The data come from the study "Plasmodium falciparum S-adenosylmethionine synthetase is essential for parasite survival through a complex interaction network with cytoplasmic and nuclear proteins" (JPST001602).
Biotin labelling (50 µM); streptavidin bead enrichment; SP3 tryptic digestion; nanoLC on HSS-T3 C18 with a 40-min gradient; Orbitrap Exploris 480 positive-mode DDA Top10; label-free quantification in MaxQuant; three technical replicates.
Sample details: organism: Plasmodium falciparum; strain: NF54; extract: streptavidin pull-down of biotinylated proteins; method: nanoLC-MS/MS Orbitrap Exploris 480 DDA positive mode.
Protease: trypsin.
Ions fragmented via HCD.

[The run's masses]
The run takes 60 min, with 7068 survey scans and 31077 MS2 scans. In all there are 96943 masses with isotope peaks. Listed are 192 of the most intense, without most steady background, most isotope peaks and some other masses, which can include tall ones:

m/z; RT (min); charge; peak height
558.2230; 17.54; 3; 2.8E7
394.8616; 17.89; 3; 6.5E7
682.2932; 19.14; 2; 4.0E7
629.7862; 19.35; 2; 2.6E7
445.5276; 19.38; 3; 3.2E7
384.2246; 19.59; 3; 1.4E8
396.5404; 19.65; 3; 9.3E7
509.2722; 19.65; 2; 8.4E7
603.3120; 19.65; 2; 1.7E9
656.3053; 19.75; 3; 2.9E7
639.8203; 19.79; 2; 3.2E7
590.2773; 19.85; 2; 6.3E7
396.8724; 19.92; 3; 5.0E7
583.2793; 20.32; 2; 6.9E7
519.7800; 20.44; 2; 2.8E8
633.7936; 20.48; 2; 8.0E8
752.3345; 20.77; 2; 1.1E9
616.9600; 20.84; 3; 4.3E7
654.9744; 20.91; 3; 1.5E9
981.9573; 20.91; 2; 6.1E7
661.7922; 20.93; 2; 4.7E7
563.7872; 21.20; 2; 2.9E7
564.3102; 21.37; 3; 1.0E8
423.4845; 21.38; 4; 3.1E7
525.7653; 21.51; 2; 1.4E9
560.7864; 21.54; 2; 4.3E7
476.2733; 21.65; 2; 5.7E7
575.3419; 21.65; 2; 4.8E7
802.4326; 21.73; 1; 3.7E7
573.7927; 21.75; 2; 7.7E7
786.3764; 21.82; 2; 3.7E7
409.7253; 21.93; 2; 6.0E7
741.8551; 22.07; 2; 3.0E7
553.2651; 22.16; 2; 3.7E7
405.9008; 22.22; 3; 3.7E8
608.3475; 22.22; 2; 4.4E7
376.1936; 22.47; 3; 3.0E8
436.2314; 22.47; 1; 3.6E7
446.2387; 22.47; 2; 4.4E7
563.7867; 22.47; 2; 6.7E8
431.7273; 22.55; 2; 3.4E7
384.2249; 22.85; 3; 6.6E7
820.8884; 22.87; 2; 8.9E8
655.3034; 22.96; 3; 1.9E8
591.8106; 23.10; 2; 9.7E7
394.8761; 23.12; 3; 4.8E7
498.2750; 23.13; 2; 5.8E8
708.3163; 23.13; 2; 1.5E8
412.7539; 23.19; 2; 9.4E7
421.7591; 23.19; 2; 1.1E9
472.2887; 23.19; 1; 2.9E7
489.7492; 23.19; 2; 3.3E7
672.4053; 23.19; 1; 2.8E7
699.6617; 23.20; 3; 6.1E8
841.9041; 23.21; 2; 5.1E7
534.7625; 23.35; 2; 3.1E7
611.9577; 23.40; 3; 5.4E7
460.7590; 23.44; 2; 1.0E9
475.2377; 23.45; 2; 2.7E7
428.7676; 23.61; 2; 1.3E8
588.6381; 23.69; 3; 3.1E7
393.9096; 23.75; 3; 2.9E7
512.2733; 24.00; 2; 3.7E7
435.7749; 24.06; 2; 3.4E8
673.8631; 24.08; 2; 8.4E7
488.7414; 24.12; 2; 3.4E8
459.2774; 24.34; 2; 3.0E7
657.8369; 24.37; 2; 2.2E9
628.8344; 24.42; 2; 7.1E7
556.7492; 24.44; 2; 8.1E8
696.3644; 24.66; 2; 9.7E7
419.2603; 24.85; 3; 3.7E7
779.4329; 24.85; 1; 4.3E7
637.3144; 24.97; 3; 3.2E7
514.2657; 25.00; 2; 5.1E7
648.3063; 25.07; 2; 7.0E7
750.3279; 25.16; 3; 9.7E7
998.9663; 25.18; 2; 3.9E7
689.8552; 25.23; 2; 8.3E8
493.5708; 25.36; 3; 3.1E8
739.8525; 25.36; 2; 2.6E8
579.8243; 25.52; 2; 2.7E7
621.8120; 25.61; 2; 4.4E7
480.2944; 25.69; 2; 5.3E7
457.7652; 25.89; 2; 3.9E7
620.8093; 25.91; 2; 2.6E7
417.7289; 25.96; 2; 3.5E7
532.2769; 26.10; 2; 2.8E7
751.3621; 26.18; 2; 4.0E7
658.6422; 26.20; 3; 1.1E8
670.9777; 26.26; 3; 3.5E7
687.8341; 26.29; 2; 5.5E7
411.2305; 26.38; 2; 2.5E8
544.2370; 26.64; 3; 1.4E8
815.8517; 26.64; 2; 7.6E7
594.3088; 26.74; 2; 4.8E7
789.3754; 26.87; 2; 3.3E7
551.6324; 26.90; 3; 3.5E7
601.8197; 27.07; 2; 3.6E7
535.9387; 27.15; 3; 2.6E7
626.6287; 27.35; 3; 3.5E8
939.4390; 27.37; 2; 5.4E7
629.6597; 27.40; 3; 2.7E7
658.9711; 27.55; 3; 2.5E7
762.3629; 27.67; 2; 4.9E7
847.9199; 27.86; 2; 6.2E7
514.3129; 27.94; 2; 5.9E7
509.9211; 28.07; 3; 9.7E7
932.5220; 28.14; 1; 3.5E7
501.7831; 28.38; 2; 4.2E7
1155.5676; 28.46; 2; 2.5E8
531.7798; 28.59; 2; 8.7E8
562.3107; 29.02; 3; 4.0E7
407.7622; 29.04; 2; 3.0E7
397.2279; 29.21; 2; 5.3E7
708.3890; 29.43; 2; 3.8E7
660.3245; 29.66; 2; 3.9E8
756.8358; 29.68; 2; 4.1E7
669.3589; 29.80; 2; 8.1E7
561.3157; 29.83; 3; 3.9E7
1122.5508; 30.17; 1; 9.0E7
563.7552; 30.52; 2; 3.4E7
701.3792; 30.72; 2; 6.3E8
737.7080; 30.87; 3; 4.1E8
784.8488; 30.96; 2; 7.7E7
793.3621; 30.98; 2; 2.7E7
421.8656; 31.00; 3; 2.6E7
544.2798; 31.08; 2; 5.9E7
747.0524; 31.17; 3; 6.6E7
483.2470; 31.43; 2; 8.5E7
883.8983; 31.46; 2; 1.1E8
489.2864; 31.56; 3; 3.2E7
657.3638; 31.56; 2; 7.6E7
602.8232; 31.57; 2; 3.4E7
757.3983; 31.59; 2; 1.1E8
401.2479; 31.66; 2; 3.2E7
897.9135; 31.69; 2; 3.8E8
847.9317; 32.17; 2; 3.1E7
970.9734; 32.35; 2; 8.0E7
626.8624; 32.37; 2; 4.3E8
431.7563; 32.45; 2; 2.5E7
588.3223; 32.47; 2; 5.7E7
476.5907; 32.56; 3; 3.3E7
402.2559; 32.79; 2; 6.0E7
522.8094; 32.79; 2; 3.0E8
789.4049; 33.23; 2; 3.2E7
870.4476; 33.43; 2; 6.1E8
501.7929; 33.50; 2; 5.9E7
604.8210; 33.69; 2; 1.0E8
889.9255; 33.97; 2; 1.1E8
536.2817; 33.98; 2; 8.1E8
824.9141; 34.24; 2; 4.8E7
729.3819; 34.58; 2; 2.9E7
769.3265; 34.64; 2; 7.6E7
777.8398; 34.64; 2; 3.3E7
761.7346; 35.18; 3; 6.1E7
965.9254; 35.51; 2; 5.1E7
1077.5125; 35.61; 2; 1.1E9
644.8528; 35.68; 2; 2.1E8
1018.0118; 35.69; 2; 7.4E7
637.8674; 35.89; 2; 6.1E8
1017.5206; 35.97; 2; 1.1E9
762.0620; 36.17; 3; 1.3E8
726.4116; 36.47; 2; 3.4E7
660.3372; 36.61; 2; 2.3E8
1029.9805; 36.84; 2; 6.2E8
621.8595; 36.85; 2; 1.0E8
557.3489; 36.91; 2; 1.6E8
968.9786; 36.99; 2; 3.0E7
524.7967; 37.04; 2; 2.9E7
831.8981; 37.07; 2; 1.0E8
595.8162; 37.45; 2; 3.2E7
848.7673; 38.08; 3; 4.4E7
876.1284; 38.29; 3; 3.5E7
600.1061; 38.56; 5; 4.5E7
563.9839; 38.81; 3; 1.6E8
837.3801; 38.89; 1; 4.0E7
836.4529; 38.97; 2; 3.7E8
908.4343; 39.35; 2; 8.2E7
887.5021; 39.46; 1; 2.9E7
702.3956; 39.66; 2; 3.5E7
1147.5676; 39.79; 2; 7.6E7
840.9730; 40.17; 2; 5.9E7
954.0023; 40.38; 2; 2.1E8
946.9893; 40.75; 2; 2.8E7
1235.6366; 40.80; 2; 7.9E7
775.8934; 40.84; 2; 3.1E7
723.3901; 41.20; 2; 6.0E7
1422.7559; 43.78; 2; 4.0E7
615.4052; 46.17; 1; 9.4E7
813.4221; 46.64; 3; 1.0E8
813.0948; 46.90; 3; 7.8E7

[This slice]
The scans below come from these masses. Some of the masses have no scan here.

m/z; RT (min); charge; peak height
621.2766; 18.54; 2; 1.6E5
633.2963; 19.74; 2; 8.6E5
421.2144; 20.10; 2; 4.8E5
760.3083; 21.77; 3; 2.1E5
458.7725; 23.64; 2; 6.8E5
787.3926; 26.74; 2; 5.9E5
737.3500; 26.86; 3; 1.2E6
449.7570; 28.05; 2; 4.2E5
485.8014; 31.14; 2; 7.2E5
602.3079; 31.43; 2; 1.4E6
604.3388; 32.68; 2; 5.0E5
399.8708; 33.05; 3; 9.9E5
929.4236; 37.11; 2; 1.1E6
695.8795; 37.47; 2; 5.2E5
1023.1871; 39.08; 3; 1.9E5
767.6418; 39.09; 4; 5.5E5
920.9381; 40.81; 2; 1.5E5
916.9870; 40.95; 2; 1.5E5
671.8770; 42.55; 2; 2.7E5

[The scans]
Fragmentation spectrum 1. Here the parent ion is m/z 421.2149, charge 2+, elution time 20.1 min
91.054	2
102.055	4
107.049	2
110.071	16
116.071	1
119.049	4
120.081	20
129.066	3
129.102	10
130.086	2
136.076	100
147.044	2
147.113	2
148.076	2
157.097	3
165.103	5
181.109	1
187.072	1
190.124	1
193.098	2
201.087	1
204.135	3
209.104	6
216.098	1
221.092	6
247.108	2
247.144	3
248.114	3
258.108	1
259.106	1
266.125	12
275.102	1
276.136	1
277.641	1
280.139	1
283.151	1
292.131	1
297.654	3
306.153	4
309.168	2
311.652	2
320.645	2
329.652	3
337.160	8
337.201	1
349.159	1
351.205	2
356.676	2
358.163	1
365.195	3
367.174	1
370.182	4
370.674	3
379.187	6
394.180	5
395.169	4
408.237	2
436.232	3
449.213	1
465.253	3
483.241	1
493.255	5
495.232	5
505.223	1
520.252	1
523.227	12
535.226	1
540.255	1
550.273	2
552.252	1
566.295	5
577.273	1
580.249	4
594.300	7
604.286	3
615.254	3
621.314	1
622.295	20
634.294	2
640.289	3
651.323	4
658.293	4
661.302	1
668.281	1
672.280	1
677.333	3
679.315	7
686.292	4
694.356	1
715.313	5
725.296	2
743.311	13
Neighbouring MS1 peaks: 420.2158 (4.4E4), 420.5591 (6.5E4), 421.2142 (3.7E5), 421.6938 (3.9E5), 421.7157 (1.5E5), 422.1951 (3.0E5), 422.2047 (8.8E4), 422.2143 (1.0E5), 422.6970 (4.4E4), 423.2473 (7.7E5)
Ions assigned: y1 +K = 147.113, y2 +G = 204.135, y3 +F = 351.205, y4 +N = 465.253, y5 +T = 566.295, y6 +Q = 694.356, b2 +FQ = 276.136, y1-H2O = 129.102, y1-NH3 = 130.086, y6-NH3 = 677.333, b2-NH3 = 259.106, F immonium = 120.081
Leading candidate: FQTNFGK, 0.90

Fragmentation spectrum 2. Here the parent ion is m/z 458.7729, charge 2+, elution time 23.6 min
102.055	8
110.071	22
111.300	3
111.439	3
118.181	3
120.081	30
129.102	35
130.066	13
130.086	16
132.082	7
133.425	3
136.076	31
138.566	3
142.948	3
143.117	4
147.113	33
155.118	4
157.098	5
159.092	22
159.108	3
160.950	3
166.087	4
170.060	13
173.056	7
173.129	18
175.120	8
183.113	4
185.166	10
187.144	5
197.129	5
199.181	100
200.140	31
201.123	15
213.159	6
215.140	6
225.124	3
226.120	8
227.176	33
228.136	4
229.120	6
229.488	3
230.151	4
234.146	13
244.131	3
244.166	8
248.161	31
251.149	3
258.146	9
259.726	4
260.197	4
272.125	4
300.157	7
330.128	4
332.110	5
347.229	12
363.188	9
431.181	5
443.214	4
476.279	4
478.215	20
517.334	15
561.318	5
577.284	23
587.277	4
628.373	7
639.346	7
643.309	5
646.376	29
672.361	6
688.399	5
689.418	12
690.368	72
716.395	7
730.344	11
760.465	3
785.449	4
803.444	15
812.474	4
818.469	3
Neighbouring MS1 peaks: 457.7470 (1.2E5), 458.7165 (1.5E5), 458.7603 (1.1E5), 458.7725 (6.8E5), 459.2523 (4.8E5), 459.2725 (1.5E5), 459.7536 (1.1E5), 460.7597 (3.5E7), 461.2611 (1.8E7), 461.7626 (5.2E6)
Ions assigned: y1 +K = 147.113, y2 +L = 260.197, y5 +ATE = 561.318, y6 +E = 690.368, y7 +L = 803.444, b2 +LL = 227.176, y1-H2O = 129.102, y1-NH3 = 130.086, y6-H2O = 672.361, y7-H2O = 785.449, b6-H2O = 639.346, a2 = 199.181, E immonium = 102.055
Leading candidate: LLEATELK, 0.65; else LIETELAK, 0.10
More than one sequence is compatible with the scan.

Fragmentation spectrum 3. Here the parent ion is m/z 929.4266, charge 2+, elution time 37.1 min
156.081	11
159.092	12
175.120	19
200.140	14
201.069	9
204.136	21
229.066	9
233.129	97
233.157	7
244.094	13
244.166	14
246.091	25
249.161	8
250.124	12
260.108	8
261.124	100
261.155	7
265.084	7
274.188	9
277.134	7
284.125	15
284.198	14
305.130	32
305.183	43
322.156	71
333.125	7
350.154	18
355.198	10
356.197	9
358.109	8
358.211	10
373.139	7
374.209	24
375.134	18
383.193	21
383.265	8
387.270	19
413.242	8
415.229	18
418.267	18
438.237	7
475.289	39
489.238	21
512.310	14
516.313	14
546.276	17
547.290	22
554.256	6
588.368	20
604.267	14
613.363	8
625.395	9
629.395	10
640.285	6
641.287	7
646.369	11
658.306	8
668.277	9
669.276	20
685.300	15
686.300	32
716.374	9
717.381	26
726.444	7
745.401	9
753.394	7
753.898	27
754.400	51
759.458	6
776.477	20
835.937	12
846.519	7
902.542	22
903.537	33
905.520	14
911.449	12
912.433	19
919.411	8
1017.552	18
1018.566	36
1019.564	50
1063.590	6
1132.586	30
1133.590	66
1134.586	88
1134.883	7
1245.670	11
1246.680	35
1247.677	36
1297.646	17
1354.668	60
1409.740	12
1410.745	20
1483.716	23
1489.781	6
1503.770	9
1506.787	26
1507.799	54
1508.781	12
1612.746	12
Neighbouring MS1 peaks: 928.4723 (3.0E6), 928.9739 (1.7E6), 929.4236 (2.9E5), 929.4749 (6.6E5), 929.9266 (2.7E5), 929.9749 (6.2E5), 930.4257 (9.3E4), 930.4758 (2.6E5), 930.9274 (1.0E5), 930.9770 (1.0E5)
Ions assigned: y1 +R = 175.120, y2 +V = 274.188, y3 +L = 387.270, y4 +E = 516.313, y5 +L = 629.395, y6 +F = 776.477, y7 +E = 905.520, y8 +N = 1019.564, y9 +D = 1134.586, y10 +Y = 1297.646, y11 +G = 1354.668, y12 +E = 1483.716, y13 +E = 1612.746, b2 +MN = 246.091, b3 +E = 375.134, b2-NH3 = 229.066, b3-NH3 = 358.109, int(NEE) = 373.139
Leading candidate: MNEEGYDNEFLELVR, 0.99

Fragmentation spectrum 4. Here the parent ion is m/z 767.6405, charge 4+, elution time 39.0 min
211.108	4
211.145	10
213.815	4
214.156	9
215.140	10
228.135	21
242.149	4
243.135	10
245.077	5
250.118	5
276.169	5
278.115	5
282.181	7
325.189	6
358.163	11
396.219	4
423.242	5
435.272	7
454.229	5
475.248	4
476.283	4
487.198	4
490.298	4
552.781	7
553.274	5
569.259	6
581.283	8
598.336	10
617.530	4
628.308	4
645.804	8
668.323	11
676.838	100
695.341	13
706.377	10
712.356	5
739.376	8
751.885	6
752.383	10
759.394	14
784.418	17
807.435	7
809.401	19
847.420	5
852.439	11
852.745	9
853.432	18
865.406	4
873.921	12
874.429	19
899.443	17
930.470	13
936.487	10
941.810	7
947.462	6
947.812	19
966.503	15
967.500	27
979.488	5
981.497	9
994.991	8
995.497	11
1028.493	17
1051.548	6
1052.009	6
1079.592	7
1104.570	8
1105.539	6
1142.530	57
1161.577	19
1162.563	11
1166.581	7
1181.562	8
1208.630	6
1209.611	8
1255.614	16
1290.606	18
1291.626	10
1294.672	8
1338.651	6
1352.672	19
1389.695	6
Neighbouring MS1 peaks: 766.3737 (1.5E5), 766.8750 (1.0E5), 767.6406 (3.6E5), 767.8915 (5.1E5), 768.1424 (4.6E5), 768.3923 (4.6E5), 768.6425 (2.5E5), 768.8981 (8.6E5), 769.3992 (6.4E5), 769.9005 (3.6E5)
Ions assigned: y2 +TR = 276.169, y4 +TL = 490.298, y6 +SE = 706.377, y7 +F = 853.432, y8 +N = 967.500, y9++ +H = 552.781, y10 +G = 1161.577, y10++ = 581.283, y11 +E = 1290.606, y11++ = 645.804, y12 +V = 1389.695, y12++ = 695.341, y13++ +I = 751.885, y14++ +D = 809.401, y15++ +E = 873.921, y16++ +I = 930.470, y17++ +E = 994.991, y21++ = 1209.611, y25+++ = 947.462, b2 +NL = 228.135, b9 = 966.503, b10 +I = 1079.592, b11 +E = 1208.630, y15-NH3++ = 865.406, b2-NH3 = 211.108, b4-H2O = 396.219, b9-NH3++ = 475.248, int(IED) = 358.163, y13++ isotope = 752.383, y15++ isotope = 874.429, y17++ isotope = 995.497
Leading candidate: NLSVVHSTQIEIEDIVEGHNFSETLTR, 0.99

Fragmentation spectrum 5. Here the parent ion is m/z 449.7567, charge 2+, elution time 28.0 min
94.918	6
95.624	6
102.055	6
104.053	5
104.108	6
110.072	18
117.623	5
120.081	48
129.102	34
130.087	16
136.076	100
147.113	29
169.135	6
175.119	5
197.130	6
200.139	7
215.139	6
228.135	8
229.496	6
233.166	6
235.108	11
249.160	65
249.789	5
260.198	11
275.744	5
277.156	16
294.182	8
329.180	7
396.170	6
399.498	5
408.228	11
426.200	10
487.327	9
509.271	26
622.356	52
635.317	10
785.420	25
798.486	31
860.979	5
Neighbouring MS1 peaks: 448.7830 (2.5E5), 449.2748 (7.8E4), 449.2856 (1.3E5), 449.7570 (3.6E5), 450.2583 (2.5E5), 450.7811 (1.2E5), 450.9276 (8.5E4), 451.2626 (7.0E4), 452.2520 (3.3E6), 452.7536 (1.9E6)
Ions assigned: y1 +K = 147.113, y2 +F = 294.182, y3 +N = 408.228, y4 +T = 509.271, y5 +L = 622.356, y6 +Y = 785.420, b2 +LY = 277.156, y1-H2O = 129.102, y1-NH3 = 130.087, a2 = 249.160, int(LT-H2O) = 197.130, int(LT) = 215.139, int(LTN) = 329.180, F immonium = 120.081, Y immonium = 136.076
Leading candidate: LYLTNFK, 0.99

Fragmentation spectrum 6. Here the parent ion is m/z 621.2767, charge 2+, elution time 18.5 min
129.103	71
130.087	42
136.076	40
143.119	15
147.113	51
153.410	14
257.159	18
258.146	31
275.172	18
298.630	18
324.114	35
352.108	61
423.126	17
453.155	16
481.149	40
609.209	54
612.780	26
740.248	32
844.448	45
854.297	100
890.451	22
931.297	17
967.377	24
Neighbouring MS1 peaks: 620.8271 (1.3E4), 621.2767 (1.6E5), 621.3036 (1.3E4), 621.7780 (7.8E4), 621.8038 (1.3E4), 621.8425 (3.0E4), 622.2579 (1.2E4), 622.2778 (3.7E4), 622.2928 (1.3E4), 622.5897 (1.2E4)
Ions assigned: y1 +K = 147.113, y2 +Q = 275.172, b3 +C(pyrocam)AH = 352.108, b4 +E = 481.149, b5 +Q = 609.209, b6 +M = 740.248, b7 +N = 854.297, b8 +I = 967.377, y1-H2O = 129.103, y1-NH3 = 130.087, y2-H2O = 257.159, y2-NH3 = 258.146, a3 = 324.114, a4 = 453.155
Leading candidate: C(pyrocam)AHEQMNIQK, 0.70

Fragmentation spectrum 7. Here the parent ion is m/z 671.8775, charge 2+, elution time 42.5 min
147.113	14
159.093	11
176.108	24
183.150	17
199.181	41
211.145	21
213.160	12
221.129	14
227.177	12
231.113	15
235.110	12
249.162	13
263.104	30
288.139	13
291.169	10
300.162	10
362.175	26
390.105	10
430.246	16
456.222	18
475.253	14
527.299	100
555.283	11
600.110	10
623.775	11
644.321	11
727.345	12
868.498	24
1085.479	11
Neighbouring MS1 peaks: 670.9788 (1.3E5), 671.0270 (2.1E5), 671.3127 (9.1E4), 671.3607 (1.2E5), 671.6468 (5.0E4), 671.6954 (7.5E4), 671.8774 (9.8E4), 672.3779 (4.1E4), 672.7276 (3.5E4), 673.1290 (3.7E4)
Ions assigned: y1 +K = 147.113, y3 +PW = 430.246, y4 +P = 527.299, y7 +LID = 868.498, b2 +FD = 263.104, b3 +V = 362.175, b4 +I = 475.253, a2 = 235.110, int(IL-CO) = 199.181, int(VI) = 213.160, int(IL) = 227.177, W immonium = 159.093
Leading candidate: FDVILIDPPWK, 0.99

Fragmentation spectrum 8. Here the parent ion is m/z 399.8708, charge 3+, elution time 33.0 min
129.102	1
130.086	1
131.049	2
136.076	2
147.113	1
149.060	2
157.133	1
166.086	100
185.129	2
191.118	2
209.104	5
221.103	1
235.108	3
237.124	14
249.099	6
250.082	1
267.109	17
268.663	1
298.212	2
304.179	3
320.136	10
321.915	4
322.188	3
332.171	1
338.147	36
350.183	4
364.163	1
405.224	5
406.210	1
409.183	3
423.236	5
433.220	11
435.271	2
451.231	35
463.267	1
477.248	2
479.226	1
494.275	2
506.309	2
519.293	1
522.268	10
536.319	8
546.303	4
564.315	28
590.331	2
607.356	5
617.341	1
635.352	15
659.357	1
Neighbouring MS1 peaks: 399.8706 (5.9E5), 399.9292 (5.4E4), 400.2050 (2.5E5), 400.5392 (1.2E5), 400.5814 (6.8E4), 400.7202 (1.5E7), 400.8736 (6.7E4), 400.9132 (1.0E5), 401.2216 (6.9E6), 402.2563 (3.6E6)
Ions assigned: y3 +FTR = 423.236, y4 +L = 536.319, y4++ = 268.663, y9++ = 519.293, y3-H2O = 405.224, y3-NH3 = 406.210
Leading candidate: C(cam)LVSSDLFTR, 0.90

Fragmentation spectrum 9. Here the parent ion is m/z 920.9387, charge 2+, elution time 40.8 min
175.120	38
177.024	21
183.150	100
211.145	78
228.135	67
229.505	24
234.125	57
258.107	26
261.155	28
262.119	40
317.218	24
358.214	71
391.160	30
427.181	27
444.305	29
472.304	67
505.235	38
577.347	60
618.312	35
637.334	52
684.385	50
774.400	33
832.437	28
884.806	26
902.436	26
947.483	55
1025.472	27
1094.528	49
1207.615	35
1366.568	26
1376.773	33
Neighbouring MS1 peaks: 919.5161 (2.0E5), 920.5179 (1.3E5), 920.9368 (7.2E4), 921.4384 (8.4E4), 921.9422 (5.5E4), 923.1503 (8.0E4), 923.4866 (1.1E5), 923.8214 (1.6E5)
Ions assigned: y4 = 505.235, y5 +I = 618.312, y7 +TI = 832.437, y8 +D = 947.483, y9 +F = 1094.528, y10 +L = 1207.615, b2 +NF = 262.119, b3 +E = 391.160, a2 = 234.125
Leading candidate: NFENELFDTIIDNEK, 0.99

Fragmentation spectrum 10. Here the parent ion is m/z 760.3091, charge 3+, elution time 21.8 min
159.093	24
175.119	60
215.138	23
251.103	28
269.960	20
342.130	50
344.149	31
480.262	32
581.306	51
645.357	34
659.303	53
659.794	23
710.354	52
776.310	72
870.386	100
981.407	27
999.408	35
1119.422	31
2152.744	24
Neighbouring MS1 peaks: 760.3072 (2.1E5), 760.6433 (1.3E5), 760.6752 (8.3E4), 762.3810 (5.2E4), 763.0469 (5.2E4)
Ions assigned: y1 +R = 175.119, y4 +GFT = 480.262, y5 +T = 581.306, y6 +E = 710.354, y7 +C(cam) = 870.386, y8 +E = 999.408, b6 = 776.310, y8-H2O = 981.407, int(PED) = 342.130
Leading candidate: KPC(cam)EC(cam)TPEDYEC(cam)ETGFTR, 0.90

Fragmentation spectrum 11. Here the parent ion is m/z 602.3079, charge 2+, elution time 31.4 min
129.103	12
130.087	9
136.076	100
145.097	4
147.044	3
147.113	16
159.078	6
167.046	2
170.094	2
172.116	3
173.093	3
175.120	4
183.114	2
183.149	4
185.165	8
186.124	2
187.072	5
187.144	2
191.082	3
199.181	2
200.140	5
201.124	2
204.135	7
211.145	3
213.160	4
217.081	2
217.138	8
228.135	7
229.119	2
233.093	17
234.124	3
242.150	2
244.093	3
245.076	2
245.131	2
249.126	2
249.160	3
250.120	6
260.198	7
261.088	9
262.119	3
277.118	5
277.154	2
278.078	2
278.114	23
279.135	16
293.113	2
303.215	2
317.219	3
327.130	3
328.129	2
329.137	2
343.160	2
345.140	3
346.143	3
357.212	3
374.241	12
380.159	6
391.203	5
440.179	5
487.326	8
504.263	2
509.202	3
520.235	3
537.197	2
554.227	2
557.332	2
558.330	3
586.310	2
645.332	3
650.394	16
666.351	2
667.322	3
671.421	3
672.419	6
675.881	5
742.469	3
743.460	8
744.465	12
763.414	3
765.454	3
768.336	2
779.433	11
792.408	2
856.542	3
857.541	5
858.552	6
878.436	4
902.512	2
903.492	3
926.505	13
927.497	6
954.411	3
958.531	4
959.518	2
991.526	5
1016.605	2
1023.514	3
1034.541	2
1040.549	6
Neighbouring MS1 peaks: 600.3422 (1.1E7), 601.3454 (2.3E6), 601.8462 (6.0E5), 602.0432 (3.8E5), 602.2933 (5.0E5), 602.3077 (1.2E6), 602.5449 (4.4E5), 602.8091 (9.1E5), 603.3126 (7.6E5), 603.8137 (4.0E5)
Ions assigned: y1 +K = 147.113, y2 +I = 260.198, y3 +N = 374.241, y4 +I = 487.326, y5 +Y = 650.394, y6 +E = 779.433, y7 +F = 926.505, y8 +N = 1040.549, b2 +YN = 278.114, b4 +FE = 554.227, y1-H2O = 129.103, y1-NH3 = 130.087, y3-NH3 = 357.212, y8-NH3 = 1023.514, b2-NH3 = 261.088, b4-NH3 = 537.197, a2 = 250.120, int(IN-CO) = 200.140, int(IN) = 228.135, int(NF-CO) = 234.124, int(FE-CO) = 249.126, int(YI-CO) = 249.160, int(NF) = 262.119, int(FE) = 277.118, int(YI) = 277.154, int(EY) = 293.113, Y immonium = 136.076
Leading candidate: YNFEYINIK, 0.99

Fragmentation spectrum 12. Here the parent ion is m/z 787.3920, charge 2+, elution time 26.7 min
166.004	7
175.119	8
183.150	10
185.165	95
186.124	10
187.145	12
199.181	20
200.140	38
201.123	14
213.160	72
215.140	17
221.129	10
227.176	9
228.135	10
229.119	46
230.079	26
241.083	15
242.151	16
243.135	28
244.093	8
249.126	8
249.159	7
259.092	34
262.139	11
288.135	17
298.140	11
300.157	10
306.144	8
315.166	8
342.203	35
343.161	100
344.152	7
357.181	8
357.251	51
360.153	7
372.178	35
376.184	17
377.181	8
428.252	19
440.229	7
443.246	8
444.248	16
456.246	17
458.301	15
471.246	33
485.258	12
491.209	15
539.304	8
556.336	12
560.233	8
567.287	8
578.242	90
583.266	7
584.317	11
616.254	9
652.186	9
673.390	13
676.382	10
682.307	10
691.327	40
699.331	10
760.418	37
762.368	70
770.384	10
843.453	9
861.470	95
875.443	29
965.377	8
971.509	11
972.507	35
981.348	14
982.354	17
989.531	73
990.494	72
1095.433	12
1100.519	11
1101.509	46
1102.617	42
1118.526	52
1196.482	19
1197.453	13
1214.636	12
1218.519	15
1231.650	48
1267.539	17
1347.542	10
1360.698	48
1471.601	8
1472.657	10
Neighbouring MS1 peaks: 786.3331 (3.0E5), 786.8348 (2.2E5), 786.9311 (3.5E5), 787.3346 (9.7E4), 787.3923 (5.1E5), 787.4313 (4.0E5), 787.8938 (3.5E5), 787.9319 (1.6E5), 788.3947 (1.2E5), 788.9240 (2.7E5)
Ions assigned: y2 +DK = 262.139, y3 +N = 376.184, y4 +D = 491.209, y5 +S = 578.242, y6 +I = 691.327, y7 +A = 762.368, y8 +I = 875.443, y10 +QD = 1118.526, b2 +ID = 229.119, b3 +N = 343.161, b4 +I = 456.246, b6 +QD = 699.331, y5-H2O = 560.233, y10-H2O = 1100.519, y10-NH3 = 1101.509, b6-NH3 = 682.307, a2 = 201.123, a3 = 315.166, a4 = 428.252, int(DIA) = 300.157
Leading candidate: IDNIQDIAISDNDK, 0.99
Probable second peptide in the scan: VLEELQTSTNTPLK, 2+, precursor 786.93. Ions: b2 = 213.160, b3 = 342.203, y3 = 357.251, y4 = 458.301, b4 = 471.246, y6 = 673.390, y7 = 760.418, y8 = 861.470, y9 = 989.531, y10 = 1102.617, y11 = 1231.650, y12 = 1360.698

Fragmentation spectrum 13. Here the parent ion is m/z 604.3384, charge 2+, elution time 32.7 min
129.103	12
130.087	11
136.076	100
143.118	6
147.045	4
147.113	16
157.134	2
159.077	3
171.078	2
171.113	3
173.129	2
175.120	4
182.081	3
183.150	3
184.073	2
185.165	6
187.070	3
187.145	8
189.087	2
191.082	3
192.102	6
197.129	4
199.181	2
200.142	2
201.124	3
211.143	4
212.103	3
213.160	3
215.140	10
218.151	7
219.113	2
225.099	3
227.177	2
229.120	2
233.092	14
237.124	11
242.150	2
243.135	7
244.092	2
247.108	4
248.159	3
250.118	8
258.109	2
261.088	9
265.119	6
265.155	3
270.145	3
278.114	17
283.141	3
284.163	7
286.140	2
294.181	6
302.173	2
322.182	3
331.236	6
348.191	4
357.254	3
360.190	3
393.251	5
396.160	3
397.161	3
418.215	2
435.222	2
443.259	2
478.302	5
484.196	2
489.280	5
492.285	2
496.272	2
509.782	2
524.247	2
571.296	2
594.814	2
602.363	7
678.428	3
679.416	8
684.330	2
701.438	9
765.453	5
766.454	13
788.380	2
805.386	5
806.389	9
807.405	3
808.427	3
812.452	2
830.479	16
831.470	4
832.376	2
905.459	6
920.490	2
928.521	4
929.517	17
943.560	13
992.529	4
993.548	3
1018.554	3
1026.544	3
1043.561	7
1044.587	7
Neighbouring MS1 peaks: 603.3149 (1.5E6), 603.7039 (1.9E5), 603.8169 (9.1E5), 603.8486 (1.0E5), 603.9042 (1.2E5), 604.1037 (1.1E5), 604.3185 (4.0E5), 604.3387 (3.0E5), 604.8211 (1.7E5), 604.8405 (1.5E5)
Ions assigned: y1 +R = 175.120, y4 +NSI = 489.280, y5 +L = 602.363, y6 +V = 701.438, y7 +E = 830.479, y8 +I = 943.560, b2 +YT = 265.119, b8 = 920.490, b2-H2O = 247.108, b3-H2O = 360.190, a2 = 237.124, Y immonium = 136.076
Leading candidate: YTIEVLNSIR, 0.99

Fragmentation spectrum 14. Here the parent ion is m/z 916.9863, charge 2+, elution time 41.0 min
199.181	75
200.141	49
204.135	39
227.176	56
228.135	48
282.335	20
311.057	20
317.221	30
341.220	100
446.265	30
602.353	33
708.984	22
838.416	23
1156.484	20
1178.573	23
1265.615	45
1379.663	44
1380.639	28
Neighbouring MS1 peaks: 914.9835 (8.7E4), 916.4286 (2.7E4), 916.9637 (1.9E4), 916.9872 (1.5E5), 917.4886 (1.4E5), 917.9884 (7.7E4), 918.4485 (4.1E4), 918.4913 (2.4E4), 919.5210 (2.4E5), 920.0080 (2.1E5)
Ions assigned: y2 +GK = 204.135, y3 +L = 317.221, y4 +E = 446.265, y6 +GV = 602.353, y10 = 1178.573, y11 +S = 1265.615, y12 +N = 1379.663, b2 +LL = 227.176, b3 +N = 341.220, a2 = 199.181, int(LN-CO) = 200.141, int(LN) = 228.135
Leading candidate: LLNINSFDQWGVELGK, 0.99

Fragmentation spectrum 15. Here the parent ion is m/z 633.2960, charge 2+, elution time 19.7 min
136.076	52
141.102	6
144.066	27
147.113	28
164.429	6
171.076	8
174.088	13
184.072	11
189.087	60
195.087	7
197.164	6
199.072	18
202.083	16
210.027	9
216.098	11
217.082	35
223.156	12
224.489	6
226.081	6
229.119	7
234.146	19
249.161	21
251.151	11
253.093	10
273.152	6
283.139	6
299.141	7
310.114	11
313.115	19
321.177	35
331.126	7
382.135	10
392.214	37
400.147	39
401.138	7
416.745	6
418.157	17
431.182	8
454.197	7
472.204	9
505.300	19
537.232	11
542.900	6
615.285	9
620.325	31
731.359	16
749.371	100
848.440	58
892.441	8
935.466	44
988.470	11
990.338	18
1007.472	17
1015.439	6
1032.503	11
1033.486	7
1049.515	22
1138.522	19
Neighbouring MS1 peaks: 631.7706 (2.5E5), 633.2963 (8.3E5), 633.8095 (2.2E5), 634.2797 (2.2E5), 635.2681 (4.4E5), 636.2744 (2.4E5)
Ions assigned: y1 +K = 147.113, y2 +S = 234.146, y3 +S = 321.177, y4 +A = 392.214, y5 +I = 505.300, y6 +D = 620.325, y7 +E = 749.371, y8 +V = 848.440, y9 +S = 935.466, y10 +N = 1049.515, b2 +DT = 217.082, b3 +N = 331.126, b4 +S = 418.157, y7-H2O = 731.359, b2-H2O = 199.072, b3-H2O = 313.115, b4-H2O = 400.147, a2 = 189.087, int(NS-CO) = 174.088, int(NS-H2O) = 184.072, int(NS) = 202.083, int(TN) = 216.098, int(VE) = 229.119
Leading candidate: DTNSVEDIASSK, 0.99

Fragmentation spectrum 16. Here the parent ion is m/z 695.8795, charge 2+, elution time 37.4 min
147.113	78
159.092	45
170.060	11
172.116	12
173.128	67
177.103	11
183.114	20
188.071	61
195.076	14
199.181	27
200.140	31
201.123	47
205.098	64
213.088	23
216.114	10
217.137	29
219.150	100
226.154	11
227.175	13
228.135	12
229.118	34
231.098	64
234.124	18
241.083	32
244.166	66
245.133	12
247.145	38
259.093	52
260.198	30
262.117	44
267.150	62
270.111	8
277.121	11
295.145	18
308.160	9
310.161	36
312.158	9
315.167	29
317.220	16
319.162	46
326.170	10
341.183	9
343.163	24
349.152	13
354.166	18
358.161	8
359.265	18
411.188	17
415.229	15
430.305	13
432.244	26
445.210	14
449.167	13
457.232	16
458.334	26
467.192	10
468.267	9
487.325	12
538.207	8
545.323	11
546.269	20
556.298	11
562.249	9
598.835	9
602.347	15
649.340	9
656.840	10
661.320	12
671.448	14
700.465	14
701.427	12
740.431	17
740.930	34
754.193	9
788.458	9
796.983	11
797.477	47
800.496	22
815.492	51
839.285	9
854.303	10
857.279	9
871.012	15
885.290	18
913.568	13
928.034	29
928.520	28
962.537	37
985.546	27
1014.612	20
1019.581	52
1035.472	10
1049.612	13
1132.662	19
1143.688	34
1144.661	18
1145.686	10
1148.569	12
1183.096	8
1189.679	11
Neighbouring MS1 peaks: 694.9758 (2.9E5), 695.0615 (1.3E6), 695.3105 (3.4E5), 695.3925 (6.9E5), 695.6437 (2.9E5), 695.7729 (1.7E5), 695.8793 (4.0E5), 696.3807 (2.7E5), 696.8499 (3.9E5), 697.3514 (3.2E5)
Ions assigned: y1 +K = 147.113, y2 +I = 260.198, y3 +V = 359.265, y4 +V = 458.334, y6 +EI = 700.465, y7 +D = 815.492, y9 +GF = 1019.581, y10 +L = 1132.662, b2 +EE = 259.093, y7-H2O = 797.477, b2-H2O = 241.083, b3-H2O = 354.166, b4-H2O = 411.188, a2 = 231.098, int(DEI) = 358.161, int(GFDE) = 449.167, int(DEIV) = 457.232
Leading candidate: EELGFDEIVVIK, 0.99
Probable second peptide in the scan: FVETIELQIGLK, 2+, precursor 695.41. Ions: b2 = 247.145, y3 = 317.220, y4 = 430.305, y6 = 671.448, y8 = 913.568

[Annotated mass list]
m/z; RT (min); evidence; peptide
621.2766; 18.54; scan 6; C(pyrocam)AHEQMNIQK (uncertain)
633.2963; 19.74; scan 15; DTNSVEDIASSK
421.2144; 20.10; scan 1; FQTNFGK
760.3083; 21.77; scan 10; KPC(cam)EC(cam)TPEDYEC(cam)ETGFTR
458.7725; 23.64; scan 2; LLEATELK (uncertain)
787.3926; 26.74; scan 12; IDNIQDIAISDNDK
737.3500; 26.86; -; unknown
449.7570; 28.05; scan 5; LYLTNFK
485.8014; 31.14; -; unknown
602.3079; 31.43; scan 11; YNFEYINIK
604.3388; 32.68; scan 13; YTIEVLNSIR
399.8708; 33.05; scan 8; C(cam)LVSSDLFTR
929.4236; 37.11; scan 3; MNEEGYDNEFLELVR
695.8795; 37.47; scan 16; EELGFDEIVVIK
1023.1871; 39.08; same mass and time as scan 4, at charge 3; NLSVVHSTQIEIEDIVEGHNFSETLTR
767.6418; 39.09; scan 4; NLSVVHSTQIEIEDIVEGHNFSETLTR
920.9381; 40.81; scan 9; NFENELFDTIIDNEK
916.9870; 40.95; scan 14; LLNINSFDQWGVELGK
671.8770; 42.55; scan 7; FDVILIDPPWK